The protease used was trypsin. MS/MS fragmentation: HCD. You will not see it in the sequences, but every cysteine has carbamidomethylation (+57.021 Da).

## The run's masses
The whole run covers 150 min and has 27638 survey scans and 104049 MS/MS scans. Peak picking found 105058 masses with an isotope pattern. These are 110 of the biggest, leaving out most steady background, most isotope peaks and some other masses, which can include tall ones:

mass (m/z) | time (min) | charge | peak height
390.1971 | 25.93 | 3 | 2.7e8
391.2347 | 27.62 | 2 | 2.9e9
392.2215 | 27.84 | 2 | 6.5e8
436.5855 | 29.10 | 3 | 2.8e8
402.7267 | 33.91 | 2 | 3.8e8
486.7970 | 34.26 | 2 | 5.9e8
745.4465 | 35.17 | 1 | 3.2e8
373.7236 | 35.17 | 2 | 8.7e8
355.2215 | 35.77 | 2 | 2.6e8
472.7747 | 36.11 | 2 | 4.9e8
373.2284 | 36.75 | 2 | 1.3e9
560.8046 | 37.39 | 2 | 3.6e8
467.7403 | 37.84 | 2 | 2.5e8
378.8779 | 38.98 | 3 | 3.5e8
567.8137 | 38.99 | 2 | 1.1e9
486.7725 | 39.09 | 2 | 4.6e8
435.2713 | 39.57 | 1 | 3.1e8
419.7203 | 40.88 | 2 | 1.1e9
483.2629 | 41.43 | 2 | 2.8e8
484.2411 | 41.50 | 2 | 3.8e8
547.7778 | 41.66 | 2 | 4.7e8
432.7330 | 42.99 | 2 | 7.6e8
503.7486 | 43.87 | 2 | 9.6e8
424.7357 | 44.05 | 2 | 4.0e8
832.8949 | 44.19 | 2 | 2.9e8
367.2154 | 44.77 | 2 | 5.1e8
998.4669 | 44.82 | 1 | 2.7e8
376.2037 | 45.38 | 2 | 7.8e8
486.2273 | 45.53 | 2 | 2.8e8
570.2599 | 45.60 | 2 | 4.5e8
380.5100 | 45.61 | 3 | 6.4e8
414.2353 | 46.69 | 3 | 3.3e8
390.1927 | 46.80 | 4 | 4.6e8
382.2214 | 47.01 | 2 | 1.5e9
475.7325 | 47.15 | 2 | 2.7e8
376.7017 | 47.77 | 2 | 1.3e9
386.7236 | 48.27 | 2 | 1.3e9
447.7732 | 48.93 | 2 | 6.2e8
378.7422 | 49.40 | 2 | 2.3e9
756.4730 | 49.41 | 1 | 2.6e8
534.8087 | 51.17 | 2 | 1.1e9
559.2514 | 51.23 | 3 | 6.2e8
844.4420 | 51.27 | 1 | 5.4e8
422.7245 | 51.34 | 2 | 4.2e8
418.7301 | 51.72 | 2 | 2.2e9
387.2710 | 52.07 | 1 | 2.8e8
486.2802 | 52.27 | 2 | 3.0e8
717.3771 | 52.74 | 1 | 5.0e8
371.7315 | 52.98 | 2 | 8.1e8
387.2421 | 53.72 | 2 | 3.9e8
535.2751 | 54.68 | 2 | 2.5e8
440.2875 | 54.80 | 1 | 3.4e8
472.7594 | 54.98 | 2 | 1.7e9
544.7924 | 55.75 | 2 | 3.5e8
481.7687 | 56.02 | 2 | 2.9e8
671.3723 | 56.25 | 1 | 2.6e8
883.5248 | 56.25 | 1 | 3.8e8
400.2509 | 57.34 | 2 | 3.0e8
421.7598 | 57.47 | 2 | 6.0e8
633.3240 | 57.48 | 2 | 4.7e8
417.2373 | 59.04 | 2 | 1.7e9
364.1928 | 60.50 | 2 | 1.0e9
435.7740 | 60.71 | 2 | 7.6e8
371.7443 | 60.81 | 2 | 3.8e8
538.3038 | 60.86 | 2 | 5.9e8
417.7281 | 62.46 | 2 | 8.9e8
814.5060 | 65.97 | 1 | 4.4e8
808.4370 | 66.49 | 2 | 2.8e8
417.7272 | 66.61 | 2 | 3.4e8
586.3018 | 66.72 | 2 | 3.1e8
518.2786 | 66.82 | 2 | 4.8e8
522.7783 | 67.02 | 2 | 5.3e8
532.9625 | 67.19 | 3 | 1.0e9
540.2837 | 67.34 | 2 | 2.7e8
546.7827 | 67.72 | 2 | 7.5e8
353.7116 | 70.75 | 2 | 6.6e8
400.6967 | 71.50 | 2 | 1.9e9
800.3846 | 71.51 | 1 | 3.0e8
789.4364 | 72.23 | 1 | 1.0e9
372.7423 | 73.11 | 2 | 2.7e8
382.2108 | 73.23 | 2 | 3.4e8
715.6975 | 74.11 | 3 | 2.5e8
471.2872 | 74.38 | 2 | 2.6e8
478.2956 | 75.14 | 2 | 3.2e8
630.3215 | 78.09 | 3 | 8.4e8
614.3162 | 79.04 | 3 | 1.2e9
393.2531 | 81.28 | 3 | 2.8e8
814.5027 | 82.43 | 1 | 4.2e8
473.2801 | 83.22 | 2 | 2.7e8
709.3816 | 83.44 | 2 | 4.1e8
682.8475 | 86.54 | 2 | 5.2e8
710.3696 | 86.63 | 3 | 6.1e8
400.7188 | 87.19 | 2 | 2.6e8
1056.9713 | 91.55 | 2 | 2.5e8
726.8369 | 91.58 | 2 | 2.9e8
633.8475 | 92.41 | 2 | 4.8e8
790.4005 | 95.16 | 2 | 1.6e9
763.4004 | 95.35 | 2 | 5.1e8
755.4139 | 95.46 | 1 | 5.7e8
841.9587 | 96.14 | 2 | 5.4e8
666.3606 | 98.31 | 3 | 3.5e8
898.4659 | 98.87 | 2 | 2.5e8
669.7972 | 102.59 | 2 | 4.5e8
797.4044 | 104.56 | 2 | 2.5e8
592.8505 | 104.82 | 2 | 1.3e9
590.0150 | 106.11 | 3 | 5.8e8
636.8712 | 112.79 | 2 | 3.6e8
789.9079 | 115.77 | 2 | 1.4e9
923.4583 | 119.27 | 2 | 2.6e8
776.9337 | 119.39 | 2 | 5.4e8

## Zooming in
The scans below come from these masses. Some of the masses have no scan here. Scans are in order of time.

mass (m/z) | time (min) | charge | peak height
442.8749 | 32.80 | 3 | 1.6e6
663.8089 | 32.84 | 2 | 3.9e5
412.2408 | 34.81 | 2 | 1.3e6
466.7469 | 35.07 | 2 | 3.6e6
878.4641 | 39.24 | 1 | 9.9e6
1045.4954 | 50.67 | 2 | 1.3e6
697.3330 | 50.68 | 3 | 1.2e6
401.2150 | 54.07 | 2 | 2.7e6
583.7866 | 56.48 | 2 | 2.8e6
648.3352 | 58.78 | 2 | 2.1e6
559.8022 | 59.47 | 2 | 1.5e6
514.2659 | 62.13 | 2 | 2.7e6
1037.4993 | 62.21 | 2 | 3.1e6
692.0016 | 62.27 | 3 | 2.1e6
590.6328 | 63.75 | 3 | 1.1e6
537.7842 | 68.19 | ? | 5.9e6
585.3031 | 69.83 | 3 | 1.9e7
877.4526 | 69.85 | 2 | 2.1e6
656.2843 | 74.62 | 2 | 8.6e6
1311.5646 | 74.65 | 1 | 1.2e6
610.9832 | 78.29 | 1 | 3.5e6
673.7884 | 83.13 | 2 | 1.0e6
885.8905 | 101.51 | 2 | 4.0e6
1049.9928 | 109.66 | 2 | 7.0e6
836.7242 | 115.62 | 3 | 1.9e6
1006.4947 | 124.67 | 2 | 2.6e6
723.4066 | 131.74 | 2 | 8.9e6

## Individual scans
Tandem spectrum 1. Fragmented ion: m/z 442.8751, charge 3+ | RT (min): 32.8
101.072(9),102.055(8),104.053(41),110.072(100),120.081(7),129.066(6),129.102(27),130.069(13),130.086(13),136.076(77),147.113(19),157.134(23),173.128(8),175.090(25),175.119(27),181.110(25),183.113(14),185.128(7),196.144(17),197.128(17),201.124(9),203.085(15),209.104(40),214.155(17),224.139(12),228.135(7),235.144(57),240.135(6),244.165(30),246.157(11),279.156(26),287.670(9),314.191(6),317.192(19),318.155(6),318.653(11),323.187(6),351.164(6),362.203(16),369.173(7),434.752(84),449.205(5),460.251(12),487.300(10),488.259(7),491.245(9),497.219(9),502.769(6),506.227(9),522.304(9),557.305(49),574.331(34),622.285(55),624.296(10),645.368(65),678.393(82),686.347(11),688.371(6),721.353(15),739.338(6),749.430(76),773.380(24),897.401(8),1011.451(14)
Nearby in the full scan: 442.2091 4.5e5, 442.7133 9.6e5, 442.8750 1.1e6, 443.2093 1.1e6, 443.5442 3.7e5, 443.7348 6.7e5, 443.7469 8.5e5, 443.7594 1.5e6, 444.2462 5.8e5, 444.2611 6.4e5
What each peak is: y1 +K (147.113), y2 +P (244.165), y6 (739.338), y8 +SA (897.401), y8(2+) (449.205), y9 +N (1011.451), y9(2+) (506.227), b2 +MA (203.085), y1-H2O (129.102), y1-NH3 (130.086), y9-H2O(2+) (497.219), a2 (175.090), immonium E (102.055), immonium M (104.053), immonium H (110.072)
Peptide call: MAINSADHNEPK [90%]

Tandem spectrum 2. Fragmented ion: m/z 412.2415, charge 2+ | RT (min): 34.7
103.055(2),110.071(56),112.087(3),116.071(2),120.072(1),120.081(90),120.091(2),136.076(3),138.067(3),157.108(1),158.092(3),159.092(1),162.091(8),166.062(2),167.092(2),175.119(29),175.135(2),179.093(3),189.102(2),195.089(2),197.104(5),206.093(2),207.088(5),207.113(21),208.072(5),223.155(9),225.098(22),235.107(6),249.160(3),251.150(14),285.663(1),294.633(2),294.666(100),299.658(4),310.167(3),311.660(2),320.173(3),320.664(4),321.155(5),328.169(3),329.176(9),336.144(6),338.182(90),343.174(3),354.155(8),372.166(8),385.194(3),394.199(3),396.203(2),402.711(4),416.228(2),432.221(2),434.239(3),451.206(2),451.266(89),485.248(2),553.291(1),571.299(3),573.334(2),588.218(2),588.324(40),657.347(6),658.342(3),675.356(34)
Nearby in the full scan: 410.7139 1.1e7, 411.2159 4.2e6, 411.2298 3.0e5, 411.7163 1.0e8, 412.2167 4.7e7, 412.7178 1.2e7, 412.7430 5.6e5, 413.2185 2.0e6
What each peak is: no ion series assigned
Peptide call: unknown

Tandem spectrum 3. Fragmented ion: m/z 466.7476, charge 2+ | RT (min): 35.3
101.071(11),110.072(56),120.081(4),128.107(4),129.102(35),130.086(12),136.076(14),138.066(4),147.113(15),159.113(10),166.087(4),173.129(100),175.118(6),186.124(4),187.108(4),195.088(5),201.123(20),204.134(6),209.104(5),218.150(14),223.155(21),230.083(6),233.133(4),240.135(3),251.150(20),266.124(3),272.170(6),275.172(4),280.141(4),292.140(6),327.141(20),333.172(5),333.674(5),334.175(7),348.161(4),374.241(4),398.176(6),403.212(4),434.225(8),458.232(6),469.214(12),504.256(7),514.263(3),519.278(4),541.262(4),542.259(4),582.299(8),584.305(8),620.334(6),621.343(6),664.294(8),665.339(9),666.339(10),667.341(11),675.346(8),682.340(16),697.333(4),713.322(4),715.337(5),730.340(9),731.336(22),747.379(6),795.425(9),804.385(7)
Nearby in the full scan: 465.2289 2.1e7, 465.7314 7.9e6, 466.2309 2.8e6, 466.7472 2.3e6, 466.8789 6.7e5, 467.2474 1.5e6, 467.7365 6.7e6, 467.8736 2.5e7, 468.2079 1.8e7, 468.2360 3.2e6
What each peak is: y1 +K (147.113), y2 +A (218.150), y4 +SE (434.225), y6 +TF (682.340), y7 +L (795.425), b2 +HL (251.150), b6 (715.337), y1-H2O (129.102), y1-NH3 (130.086), y2-NH3 (201.123), y4-NH3(2+) (209.104), b6-H2O (697.333), a2 (223.155), precursor-NH3(2+) (458.232), immonium H (110.072), immonium F (120.081)
Peptide call: HLTFSEAK [99%]

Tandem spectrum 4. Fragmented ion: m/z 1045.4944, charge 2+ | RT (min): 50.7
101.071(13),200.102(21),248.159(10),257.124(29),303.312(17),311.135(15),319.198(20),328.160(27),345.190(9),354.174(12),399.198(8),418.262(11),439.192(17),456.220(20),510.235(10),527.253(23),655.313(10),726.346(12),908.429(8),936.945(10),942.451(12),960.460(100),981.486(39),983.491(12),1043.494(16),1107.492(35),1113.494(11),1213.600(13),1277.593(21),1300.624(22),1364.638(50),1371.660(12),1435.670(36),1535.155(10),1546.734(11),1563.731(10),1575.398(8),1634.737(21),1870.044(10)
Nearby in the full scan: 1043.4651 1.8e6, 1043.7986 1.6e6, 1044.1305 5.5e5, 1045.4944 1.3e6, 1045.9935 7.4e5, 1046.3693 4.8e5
What each peak is: y2 +TK (248.159), y3 +A (319.198), y4 +V (418.262), y9 (960.460), y10 +M[Oxidation] (1107.492), y12 +GI (1277.593), y13 +S (1364.638), y14 +A (1435.670), y15 +Q (1563.731), y16 +A (1634.737), b2 +AQ (200.102), b3 +Q (328.160), b4 +Q (456.220), b5 +A (527.253), b6 +Q (655.313), b7 +A (726.346), b10 +SGI (983.491), y9-H2O (942.451), y10-CH4SO (1043.494), y12-CH4SO (1213.600), y15-NH3 (1546.734), y18-H2O(2+) (936.945), b3-NH3 (311.135), b4-NH3 (439.192), b5-NH3 (510.235), b11-NH3 (1113.494), int(QQ) (257.124), int(QAQA) (399.198), immonium Q (101.071)
Peptide call: AQQQAQASGIM[Oxidation]PSNEDVATK [99%]

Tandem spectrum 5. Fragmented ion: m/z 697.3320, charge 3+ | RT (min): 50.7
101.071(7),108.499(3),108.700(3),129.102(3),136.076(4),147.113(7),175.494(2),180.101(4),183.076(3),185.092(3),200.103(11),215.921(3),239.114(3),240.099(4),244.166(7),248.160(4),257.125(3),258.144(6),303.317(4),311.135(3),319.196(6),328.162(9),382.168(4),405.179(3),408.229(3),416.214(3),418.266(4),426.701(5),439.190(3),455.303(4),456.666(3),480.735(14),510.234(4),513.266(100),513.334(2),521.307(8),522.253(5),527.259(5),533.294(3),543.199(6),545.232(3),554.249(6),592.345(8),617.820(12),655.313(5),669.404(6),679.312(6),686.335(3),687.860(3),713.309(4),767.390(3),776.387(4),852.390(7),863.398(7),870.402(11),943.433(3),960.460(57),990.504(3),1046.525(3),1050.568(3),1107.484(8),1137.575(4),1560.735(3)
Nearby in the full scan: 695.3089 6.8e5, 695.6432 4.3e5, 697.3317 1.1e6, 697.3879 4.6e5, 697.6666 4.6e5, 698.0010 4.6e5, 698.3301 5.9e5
Same neutral mass as scan 4, in a different charge state and at about the same time. Shared peaks include scan 4's b3, b5, b6, y2, y3, y4, y9 and y10.
What each peak is: y1 +K (147.113), y2 +T (248.160), y3 +A (319.196), y4 +V (418.266), y5 +D (533.294), y7 +NE (776.387), y8 +S (863.398), y9 +P (960.460), y9(2+) (480.735), y10 +M[Oxidation] (1107.484), y10(2+) (554.249), b2 +AQ (200.103), b3 +Q (328.162), b5 +QA (527.259), b6 +Q (655.313), b9 +ASG (870.402), y1-H2O (129.102), y5-H2O(2+) (258.144), y9-NH3 (943.433), y10-CH4SO(2+) (522.253), b2-NH3 (183.076), b3-NH3 (311.135), b4-NH3 (439.190), b5-NH3 (510.234), b9-H2O (852.390), int(PS) (185.092), int(QQ) (257.125), int(SGIM[Oxidation]) (405.179), immonium Q (101.071)
Peptide call: AQQQAQASGIM[Oxidation]PSNEDVATK [99%]

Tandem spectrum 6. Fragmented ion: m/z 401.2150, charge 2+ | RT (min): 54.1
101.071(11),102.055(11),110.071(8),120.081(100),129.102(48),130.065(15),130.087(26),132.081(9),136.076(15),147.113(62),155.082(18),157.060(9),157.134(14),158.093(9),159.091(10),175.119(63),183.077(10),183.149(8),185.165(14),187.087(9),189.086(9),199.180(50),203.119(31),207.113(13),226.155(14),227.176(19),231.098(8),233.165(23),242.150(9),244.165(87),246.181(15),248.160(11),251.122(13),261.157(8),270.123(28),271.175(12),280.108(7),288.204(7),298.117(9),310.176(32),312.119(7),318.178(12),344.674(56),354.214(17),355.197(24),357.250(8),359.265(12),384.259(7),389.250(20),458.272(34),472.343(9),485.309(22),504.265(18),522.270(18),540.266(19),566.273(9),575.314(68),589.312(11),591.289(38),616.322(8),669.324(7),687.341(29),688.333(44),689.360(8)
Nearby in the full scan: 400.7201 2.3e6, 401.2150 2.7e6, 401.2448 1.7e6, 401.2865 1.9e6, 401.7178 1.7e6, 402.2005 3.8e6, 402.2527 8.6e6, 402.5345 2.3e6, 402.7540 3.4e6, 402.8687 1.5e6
What each peak is: y1 +K (147.113), y2 +N (261.157), y3 +G (318.178), y4 +W (504.265), y5 +S (591.289), y6 +P (688.333), y6(2+) (344.674), y1-H2O (129.102), y1-NH3 (130.087), a2 (183.149), immonium W (159.091)
Peptide call: LPSWGNK [99%]

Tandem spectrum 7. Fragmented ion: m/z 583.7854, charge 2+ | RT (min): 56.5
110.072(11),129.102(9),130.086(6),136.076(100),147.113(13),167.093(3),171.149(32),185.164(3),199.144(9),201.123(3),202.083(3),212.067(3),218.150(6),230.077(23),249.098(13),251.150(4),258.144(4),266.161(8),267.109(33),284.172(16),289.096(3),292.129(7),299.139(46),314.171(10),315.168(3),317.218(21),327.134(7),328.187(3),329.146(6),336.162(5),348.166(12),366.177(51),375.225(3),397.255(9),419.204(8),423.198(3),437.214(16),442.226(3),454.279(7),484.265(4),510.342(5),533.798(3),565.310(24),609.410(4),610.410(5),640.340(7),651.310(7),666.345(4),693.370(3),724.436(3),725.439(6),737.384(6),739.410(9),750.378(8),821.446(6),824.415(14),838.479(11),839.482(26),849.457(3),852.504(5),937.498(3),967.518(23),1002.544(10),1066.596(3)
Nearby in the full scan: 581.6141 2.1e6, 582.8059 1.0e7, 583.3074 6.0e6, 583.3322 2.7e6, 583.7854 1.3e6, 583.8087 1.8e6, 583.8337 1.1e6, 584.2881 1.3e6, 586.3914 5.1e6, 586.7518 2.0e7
What each peak is: y1 +K (147.113), y3 +VE (375.225), y5 +YQ (666.345), y6 +A (737.384), y7 +S (824.415), y8 +I (937.498), b2 +DN (230.077), y1-H2O (129.102), y1-NH3 (130.086), y2-H2O (258.144), b2-H2O (212.067), a2 (202.083), a3 (315.168), immonium Y (136.076)
Peptide call: DNISAYQVEK [99%]

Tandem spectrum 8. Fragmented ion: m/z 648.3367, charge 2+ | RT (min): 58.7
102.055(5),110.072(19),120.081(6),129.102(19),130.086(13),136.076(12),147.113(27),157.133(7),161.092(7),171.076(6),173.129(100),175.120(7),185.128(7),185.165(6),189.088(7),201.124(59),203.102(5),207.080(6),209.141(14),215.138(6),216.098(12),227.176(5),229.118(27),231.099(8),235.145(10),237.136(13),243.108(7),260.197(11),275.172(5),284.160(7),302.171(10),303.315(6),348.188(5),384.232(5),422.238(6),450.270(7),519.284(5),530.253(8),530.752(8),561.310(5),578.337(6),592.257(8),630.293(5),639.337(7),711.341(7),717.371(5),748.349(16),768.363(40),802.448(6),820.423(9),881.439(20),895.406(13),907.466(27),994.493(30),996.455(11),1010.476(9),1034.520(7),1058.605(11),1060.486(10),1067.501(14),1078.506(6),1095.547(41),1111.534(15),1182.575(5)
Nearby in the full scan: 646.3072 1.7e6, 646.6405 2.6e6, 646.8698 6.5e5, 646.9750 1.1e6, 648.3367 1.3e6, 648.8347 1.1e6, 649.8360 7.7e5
What each peak is: y1 +R (175.120), y6 (711.341), y7 +G (768.363), y8 +L (881.439), y9 +E (1010.476), y10 +T (1111.534), y11 +A (1182.575), b2 +IA (185.128), b10 (1034.520), a2 (157.133), immonium E (102.055), immonium Y (136.076)
Peptide call: IATELGAQYSSR [99%]

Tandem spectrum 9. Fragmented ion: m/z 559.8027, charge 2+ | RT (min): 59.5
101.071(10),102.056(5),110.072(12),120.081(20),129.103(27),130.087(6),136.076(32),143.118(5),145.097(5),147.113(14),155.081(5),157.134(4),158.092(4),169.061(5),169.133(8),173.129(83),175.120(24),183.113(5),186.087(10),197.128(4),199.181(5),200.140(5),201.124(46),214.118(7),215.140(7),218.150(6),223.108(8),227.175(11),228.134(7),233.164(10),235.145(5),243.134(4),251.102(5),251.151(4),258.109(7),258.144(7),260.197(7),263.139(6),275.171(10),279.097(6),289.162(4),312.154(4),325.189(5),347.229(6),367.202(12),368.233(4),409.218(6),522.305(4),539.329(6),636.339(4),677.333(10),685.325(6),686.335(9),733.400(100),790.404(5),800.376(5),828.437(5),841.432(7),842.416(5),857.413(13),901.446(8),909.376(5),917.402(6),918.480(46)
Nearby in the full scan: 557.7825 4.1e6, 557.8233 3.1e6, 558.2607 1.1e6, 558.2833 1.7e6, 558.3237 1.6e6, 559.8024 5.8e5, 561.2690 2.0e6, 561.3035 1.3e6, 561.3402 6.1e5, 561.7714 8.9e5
What each peak is: y1 +R (175.120), y3 +YA (409.218), y4 +I (522.305), y5 +N (636.339), y6 +P (733.400), y6(2+) (367.202), y8 +GQ (918.480), b2 +SL (201.124), b3 +G (258.144), y1-NH3 (158.092), y8-NH3 (901.446), b2-H2O (183.113), a2 (173.129), int(GQ) (186.087), int(NI-CO) (200.140), int(NI) (228.134), int(PNI) (325.189), immonium Q (101.071), immonium Y (136.076)
Peptide call: SLGQPNIYAR [99%]

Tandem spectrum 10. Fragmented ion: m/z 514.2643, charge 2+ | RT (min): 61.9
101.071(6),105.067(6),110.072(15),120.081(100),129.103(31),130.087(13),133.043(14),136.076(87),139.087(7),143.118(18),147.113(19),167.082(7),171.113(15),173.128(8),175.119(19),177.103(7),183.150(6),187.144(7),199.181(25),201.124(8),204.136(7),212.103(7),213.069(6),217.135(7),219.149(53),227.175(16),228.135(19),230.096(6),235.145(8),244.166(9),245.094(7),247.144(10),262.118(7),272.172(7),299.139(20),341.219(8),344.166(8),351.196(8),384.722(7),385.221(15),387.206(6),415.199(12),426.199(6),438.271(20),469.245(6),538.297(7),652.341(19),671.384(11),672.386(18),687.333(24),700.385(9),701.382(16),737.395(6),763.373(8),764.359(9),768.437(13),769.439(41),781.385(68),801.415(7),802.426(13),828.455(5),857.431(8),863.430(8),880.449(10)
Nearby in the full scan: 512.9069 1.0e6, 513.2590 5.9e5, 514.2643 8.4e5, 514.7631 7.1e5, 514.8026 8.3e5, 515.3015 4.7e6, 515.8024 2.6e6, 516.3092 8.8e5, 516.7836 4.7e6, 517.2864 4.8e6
What each peak is: y1 +R (175.119), y4 +SYL (538.297), y5 +N (652.341), y6 +E (781.385), y7 +V (880.449), b2 +FV (247.144), y6-H2O (763.373), y6-NH3 (764.359), y7-NH3 (863.430), a2 (219.149), immonium F (120.081), immonium Y (136.076)
Peptide call: FVENSYLR [99%]

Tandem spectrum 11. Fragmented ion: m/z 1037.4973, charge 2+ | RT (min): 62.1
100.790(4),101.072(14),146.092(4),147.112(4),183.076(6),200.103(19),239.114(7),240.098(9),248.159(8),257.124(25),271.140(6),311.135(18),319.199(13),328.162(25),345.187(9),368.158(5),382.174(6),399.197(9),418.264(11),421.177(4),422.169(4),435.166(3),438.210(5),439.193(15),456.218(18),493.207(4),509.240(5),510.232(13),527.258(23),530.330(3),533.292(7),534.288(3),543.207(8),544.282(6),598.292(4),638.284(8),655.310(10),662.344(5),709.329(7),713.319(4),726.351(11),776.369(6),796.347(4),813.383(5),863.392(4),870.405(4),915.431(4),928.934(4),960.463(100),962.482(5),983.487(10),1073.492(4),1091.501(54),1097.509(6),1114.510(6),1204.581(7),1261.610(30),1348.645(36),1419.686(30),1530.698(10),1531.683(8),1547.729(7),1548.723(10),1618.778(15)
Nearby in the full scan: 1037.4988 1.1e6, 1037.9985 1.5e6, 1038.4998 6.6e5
Relative to scan 5, the neutral mass is about 15.99 Da lighter. The peaks in common include scan 5's b9, y1, y2, y3, y4, y5, y7 and y9. Shifted by that mass: scan 5's y10 to 1091.501.
What each peak is: y1 +K (147.112), y2 +T (248.159), y3 +A (319.199), y4 +V (418.264), y5 +D (533.292), y6 +E (662.344), y7 +N (776.369), y9 +PS (960.463), y10 +M (1091.501), y11 +I (1204.581), y12 +G (1261.610), y13 +S (1348.645), y14 +A (1419.686), y15 +Q (1547.729), y16 +A (1618.778), b2 +AQ (200.103), b3 +Q (328.162), b4 +Q (456.218), b5 +A (527.258), b6 +Q (655.310), b7 +A (726.351), b8 +S (813.383), b9 +G (870.405), b10 +I (983.487), b11 +M (1114.510), y10-H2O (1073.492), y15-NH3 (1530.698), y18-H2O(2+) (928.934), b2-NH3 (183.076), b3-NH3 (311.135), b4-H2O (438.210), b4-NH3 (439.193), b5-H2O (509.240), b5-NH3 (510.232), b6-NH3 (638.284), b7-NH3 (709.329), b8-NH3 (796.347), b11-NH3 (1097.509), int(QQ) (257.124), int(AQA) (271.140), int(QAQA) (399.197), int(PSNED) (543.207), immonium Q (101.072), y15 iso1 (1548.723)
Peptide call: AQQQAQASGIMPSNEDVATK [99%]

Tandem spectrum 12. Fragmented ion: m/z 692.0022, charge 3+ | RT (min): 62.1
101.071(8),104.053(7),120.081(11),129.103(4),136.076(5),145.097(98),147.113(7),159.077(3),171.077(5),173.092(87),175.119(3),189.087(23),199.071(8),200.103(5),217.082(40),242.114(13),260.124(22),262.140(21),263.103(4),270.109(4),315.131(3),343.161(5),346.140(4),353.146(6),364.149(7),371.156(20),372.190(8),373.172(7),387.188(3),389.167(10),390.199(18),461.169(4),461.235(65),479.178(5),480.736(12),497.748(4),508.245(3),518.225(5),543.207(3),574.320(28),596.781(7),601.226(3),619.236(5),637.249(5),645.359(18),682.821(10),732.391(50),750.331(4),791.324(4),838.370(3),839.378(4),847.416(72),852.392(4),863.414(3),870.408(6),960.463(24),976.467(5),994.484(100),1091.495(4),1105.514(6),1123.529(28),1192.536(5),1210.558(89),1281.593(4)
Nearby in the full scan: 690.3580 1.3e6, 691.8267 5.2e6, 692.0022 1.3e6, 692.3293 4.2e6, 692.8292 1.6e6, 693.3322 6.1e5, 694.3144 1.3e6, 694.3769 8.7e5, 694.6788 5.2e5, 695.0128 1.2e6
The same neutral mass as scan 11, in a different charge state and at about the same time. Recurring here: that scan's b2, b9, y1 and y9.
What each peak is: y1 +K (147.113), y8 (863.414), y9 +P (960.463), y9(2+) (480.736), b2 +AQ (200.103), b9 (870.408), y1-H2O (129.103), b9-H2O (852.392), b13-NH3 (1281.593), immonium Q (101.071), immonium M (104.053)
Peptide call: AQQQAQASGIMPSNEDVATK [70%]

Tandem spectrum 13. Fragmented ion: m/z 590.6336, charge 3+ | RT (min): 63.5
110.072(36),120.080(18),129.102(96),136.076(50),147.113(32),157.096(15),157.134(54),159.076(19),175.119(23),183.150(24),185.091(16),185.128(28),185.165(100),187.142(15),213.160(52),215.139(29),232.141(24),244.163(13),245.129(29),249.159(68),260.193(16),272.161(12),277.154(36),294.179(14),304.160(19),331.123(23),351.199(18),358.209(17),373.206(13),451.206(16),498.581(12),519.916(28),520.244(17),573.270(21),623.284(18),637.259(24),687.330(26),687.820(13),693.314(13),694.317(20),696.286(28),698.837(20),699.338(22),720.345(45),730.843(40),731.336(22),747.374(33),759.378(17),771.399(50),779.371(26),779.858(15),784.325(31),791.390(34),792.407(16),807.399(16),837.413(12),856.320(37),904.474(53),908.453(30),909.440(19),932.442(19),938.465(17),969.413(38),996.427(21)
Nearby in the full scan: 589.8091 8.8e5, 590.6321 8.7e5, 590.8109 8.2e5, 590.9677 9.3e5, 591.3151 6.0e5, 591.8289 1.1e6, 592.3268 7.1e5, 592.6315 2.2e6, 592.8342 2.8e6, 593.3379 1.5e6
What each peak is: y1 +R (175.119), y13(2+) (687.330), y14(2+) +S (730.843), y15(2+) +P (779.371), y15(3+) (519.916), b2 +IV (213.160), y15-CH4SO(2+) (747.374), a2 (185.165), immonium H (110.072)
Peptide call: IVPSGASTGVHEALEM[Oxidation]R [65%]

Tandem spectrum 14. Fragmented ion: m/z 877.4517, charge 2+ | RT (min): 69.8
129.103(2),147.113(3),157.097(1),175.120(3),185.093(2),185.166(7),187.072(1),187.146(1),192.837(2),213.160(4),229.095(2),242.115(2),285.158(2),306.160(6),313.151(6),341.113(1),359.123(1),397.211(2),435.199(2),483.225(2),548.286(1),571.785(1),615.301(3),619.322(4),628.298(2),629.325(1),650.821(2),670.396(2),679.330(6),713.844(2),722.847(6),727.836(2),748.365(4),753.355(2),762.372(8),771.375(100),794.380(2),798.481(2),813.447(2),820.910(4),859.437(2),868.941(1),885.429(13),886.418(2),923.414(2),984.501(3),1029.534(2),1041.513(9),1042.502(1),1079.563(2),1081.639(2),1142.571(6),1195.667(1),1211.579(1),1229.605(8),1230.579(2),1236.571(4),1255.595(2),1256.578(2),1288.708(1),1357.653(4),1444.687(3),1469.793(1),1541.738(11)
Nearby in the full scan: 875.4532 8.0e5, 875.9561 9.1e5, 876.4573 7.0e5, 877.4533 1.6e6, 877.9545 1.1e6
What each peak is: y1 +R (175.120), y2 +M (306.160), y3 +E (435.199), y4 +L (548.286), y5 +A (619.322), y6 +E (748.365), y7 +H (885.429), y8 +V (984.501), y9 +G (1041.513), y10 +T (1142.571), y10(2+) (571.785), y11 +S (1229.605), y11(2+) (615.301), y12(2+) +A (650.821), y13 +G (1357.653), y13(2+) (679.330), y14 +S (1444.687), y14(2+) (722.847), y15 +P (1541.738), y15(2+) (771.375), y16(2+) +V (820.910), b2 +IV (213.160), y11-H2O (1211.579), y14-H2O(2+) (713.844), y15-H2O(2+) (762.372), a2 (185.166), precursor-NH3(2+) (868.941), int(GV-CO) (129.103), int(GV) (157.097), int(PS) (185.093), int(PSG) (242.115), int(PSGA) (313.151)
Peptide call: IVPSGASTGVHEALEMR [99%]

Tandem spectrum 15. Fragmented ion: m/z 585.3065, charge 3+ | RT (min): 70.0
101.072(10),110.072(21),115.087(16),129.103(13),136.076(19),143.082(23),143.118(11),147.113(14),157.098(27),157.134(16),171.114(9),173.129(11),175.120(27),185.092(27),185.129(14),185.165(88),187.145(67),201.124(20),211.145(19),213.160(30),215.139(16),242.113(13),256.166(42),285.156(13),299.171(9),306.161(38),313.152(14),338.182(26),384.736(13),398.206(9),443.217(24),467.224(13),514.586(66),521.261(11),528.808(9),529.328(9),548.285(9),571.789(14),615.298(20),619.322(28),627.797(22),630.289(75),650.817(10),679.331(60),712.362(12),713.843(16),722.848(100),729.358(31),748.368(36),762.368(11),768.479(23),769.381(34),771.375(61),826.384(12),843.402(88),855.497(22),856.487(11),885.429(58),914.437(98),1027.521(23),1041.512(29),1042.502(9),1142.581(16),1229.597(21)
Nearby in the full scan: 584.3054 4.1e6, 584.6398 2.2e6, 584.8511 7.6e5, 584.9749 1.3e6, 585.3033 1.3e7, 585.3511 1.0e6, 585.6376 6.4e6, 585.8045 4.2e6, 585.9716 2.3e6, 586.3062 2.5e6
Same neutral mass as scan 14, in a different charge state and at about the same time. Recurring here: scan 14's y9, y10(2+), y11, y11(2+), y12(2+), y13(2+), y14(2+) and y15(2+).
What each peak is: y1 +R (175.120), y2 +M (306.161), y4 +LE (548.285), y5 +A (619.322), y6 +E (748.368), y7 +H (885.429), y7(2+) (443.217), y9 +GV (1041.512), y9(2+) (521.261), y10(2+) +T (571.789), y11 +S (1229.597), y11(2+) (615.298), y12(2+) +A (650.817), y13(2+) +G (679.331), y14(2+) +S (722.848), y15(2+) +P (771.375), y15(3+) (514.586), b2 +IV (213.160), y14-H2O(2+) (713.843), y15-H2O(2+) (762.368), a2 (185.165), int(GV-CO) (129.103), int(GV) (157.098), int(AL-CO) (157.134), int(PS) (185.092), int(AL) (185.129), int(PSG) (242.113), int(PSGA) (313.152), immonium H (110.072)
Peptide call: IVPSGASTGVHEALEMR [90%]

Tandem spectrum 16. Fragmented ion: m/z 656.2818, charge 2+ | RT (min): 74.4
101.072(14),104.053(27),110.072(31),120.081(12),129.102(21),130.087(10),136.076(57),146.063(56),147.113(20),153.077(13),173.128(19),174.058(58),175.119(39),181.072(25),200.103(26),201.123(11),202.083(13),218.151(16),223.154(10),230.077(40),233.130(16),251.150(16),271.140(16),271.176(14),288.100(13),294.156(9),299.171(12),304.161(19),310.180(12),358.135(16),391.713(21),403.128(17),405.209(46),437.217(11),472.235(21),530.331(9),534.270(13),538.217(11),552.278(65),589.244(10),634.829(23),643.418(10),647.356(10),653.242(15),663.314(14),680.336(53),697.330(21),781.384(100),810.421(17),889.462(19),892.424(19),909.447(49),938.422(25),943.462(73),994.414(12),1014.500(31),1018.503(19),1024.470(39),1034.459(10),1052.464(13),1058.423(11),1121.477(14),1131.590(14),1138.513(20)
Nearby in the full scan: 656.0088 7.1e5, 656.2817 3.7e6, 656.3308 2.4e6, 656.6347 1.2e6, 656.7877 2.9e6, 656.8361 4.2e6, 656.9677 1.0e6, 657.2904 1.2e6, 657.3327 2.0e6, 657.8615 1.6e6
What each peak is: y1 +R (175.119), y2 +E (304.161), y3 +T (405.209), y4 +F (552.278), y5 +Q (680.336), y6 +T (781.384), y7 +Q (909.447), y8 +D (1024.470), y9 +N (1138.513), b1 +[Acetyl]-M (174.058), b2 +N (288.100), b3 +D (403.128), y4-H2O (534.270), y5-NH3 (663.314), y7-NH3 (892.424), y9-NH3 (1121.477), a1 (146.063), int(ND-CO) (202.083), int(ND) (230.077), int(NDQ) (358.135), immonium Q (101.072), immonium M (104.053), immonium F (120.081)
Peptide call: [Acetyl]-MNDQTQFTER [99%]

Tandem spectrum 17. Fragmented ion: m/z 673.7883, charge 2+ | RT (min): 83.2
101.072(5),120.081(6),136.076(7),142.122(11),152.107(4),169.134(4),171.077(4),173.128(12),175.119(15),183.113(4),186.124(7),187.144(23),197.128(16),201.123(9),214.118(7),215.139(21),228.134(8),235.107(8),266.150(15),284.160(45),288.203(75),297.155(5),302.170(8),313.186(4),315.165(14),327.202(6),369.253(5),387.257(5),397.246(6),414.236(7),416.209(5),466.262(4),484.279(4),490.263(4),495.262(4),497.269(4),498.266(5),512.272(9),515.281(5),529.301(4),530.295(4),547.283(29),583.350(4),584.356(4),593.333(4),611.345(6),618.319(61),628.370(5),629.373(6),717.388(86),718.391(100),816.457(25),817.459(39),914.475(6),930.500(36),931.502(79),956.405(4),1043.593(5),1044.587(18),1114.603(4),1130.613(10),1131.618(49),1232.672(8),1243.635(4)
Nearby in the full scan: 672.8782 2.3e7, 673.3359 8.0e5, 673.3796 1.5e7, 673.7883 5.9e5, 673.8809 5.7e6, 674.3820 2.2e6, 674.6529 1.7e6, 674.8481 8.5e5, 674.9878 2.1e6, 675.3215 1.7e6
What each peak is: y4 (495.262), y8 (956.405), a2 (235.107), immonium Q (101.072), immonium F (120.081)
Peptide call: DFQSDMQNFSK [60%]

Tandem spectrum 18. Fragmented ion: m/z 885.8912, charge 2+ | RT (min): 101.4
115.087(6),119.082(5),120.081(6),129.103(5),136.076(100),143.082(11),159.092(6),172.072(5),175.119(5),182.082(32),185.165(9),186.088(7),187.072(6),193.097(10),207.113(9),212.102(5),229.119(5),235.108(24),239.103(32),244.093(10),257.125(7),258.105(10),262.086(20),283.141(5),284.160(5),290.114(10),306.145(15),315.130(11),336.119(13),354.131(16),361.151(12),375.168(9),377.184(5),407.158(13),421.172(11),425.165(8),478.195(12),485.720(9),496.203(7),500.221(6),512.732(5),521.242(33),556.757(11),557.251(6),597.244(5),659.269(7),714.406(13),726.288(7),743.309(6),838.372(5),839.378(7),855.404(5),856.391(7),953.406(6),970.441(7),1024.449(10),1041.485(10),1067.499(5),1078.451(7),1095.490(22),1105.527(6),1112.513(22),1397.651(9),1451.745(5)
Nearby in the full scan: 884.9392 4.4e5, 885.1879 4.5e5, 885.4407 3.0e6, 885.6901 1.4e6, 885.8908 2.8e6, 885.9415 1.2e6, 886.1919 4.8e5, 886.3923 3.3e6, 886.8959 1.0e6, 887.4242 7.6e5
What each peak is: y1 +Y (182.082), y2 +G (239.103), y3 +D (354.131), y4 +A (425.165), y5 +A (496.203), y6 +Y (659.269), b5 (500.221), b7 +NE (743.309), b8 +L (856.391), b9 +N (970.441), b10 +A (1041.485), b11 +A (1112.513), y3-H2O (336.119), y4-H2O (407.158), y5-H2O (478.195), b6-NH3 (597.244), b7-NH3 (726.288), b8-H2O (838.372), b8-NH3 (839.378), b9-NH3 (953.406), b10-NH3 (1024.449), b11-NH3 (1095.490), int(AA-CO) (115.087), int(AA) (143.082), int(GN) (172.072), int(NA) (186.088), int(AD) (187.072), int(AY-CO) (207.113), int(AY) (235.108), int(NE) (244.093), int(NAA) (257.125), int(AAY) (306.145), int(ANE) (315.130), int(AAYA) (377.184), int(YAAD) (421.172), immonium Y (136.076), immonium W (159.092)
Peptide call: WAGNANELNAAYAADGY [99%]

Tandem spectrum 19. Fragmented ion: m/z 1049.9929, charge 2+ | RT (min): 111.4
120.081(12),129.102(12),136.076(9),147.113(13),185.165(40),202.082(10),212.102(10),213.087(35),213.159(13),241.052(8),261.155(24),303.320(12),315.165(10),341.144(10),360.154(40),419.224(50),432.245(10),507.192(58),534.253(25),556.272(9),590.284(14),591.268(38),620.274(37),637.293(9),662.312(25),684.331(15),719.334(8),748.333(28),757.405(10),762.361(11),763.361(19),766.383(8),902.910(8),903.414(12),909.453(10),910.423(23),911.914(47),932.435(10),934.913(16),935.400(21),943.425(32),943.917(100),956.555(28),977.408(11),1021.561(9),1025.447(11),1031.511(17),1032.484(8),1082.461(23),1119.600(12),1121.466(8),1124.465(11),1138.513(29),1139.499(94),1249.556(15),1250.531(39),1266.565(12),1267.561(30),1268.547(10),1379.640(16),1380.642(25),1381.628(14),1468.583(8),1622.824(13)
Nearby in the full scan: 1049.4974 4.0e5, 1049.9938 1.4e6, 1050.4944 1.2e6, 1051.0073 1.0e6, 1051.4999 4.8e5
What each peak is: no ion series assigned
Peptide call: none found

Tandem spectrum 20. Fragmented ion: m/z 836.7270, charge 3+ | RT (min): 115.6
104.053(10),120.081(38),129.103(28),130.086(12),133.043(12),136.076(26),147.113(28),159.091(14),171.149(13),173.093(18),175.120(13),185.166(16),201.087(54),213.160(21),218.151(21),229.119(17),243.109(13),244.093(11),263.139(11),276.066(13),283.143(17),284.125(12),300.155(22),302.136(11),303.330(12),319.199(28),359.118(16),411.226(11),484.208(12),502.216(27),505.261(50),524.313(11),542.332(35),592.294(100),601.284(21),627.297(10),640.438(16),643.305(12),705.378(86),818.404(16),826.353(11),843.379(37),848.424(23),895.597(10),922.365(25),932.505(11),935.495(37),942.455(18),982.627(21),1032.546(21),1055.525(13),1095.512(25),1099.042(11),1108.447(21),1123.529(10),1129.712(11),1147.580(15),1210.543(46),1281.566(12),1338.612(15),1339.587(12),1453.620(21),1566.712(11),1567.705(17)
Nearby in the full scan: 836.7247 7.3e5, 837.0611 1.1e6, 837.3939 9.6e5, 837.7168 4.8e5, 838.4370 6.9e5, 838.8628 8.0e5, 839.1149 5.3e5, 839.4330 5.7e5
What each peak is: y1 +K (147.113), y2 +A (218.151), y3 +T (319.199), y5 +GE (505.261), y6 +S (592.294), y7 +L (705.378), y9 +VM (935.495), y10 +C (1095.512), y11 +D (1210.543), y12 +A (1281.566), y13 +G (1338.612), y14 +D (1453.620), y15 +L (1566.712), b2 +AE (201.087), b3 +V (300.155), b5 +SD (502.216), b6 +V (601.284), b9 +GNA (843.379), b10 +V (942.455), b11 +L (1055.525), y1-H2O (129.103), y1-NH3 (130.086), y8-H2O (818.404), b5-H2O (484.208), b9-NH3 (826.353), a2 (173.093), int(VL-CO) (185.166), int(VL) (213.160), int(EV) (229.119), int(GNA) (243.109), int(DGA) (244.093), int(DC) (276.066), int(VSD-H2O) (284.125), int(VSD) (302.136), int(DGAD) (359.118), immonium M (104.053), immonium C(cam) (133.043), y15 iso1 (1567.705)
Peptide call: AEVSDVGNAVLDGADCVMLSGETAK [99%]

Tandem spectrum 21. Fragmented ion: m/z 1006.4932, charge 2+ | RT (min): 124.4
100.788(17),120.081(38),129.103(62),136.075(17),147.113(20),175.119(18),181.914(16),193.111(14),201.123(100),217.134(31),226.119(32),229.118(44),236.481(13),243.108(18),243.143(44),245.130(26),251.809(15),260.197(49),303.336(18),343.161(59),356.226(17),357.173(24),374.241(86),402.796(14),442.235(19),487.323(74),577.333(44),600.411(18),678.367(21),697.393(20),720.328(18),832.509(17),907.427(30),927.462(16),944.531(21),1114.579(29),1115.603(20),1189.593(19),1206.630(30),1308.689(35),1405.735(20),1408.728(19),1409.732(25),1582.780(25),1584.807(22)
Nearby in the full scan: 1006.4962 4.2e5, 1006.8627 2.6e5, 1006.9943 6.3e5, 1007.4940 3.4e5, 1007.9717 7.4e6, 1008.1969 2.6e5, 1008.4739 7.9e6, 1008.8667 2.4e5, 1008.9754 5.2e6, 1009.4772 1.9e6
What each peak is: y2 +KL (260.197), y3 +N (374.241), y4 +I (487.323), y5 +I (600.411), y8 +TNE (944.531), y10 +DF (1206.630), y12 +TT (1408.728), y14 +SS (1582.780), b2 +DI (229.118), b4 +GG (343.161), y3-H2O (356.226), y10-NH3 (1189.593), a2 (201.123), int(NK) (243.143), immonium F (120.081), y12 iso1 (1409.732)
Peptide call: DIGGSSSTTDFTNEIINKL [99%]

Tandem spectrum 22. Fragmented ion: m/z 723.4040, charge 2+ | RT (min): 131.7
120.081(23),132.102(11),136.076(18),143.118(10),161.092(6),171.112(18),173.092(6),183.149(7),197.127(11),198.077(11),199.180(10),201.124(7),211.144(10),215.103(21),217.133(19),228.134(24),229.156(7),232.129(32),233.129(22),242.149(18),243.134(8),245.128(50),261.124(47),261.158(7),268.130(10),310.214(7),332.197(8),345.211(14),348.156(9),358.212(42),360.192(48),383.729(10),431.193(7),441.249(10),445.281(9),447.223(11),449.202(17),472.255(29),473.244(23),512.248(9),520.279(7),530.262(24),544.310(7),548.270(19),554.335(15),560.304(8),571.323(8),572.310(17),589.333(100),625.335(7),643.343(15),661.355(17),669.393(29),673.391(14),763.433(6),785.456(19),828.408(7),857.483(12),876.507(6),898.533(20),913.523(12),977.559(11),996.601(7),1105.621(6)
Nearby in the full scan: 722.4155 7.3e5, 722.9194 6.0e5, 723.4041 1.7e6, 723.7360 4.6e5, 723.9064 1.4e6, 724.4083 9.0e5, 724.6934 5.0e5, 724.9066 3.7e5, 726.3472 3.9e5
What each peak is: y2 +NV (232.129), y3 +L (345.211), y5 +PF (589.333), y7 +PV (785.456), y8 +L (898.533), b4 (449.202), b5 +V (548.270), b6 +L (661.355), b8 +PV (857.483), y2-NH3 (215.103), y5-NH3 (572.310), b3-H2O (268.130), b4-H2O (431.193), b5-H2O (530.262), b6-H2O (643.343), a2 (161.092), a5 (520.279), int(VLP) (310.214), int(SPY) (348.156), int(PFL) (358.212), int(PYV) (360.192), int(PVPF) (441.249), int(SPYV) (447.223), int(PFLN) (472.255), int(PVPFL) (554.335), int(PYVLPV) (669.393), immonium F (120.081), immonium Y (136.076)
Peptide call: TSPYVLPVPFLNV [99%]

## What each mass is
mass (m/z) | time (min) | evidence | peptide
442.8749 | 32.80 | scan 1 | MAINSADHNEPK
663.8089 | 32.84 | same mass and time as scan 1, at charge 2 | MAINSADHNEPK
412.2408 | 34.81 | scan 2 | unknown
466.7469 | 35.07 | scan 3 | HLTFSEAK
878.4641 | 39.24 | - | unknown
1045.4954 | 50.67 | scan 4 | AQQQAQASGIM[Oxidation]PSNEDVATK
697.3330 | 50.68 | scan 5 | AQQQAQASGIM[Oxidation]PSNEDVATK
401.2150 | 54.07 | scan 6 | LPSWGNK
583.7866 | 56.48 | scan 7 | DNISAYQVEK
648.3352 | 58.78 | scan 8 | IATELGAQYSSR
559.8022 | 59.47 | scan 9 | SLGQPNIYAR
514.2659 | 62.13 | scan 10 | FVENSYLR
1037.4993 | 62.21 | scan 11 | AQQQAQASGIMPSNEDVATK
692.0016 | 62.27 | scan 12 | AQQQAQASGIMPSNEDVATK (uncertain)
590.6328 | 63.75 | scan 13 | IVPSGASTGVHEALEM[Oxidation]R (uncertain)
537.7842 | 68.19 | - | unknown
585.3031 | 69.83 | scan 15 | IVPSGASTGVHEALEMR
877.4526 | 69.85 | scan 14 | IVPSGASTGVHEALEMR
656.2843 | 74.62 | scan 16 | [Acetyl]-MNDQTQFTER
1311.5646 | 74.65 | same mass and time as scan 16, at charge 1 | [Acetyl]-MNDQTQFTER
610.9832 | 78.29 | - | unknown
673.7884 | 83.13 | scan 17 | DFQSDMQNFSK (uncertain)
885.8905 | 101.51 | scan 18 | WAGNANELNAAYAADGY
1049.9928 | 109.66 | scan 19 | unknown
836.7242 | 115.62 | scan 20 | AEVSDVGNAVLDGADCVMLSGETAK
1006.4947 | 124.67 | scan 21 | DIGGSSSTTDFTNEIINKL
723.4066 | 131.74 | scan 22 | TSPYVLPVPFLNV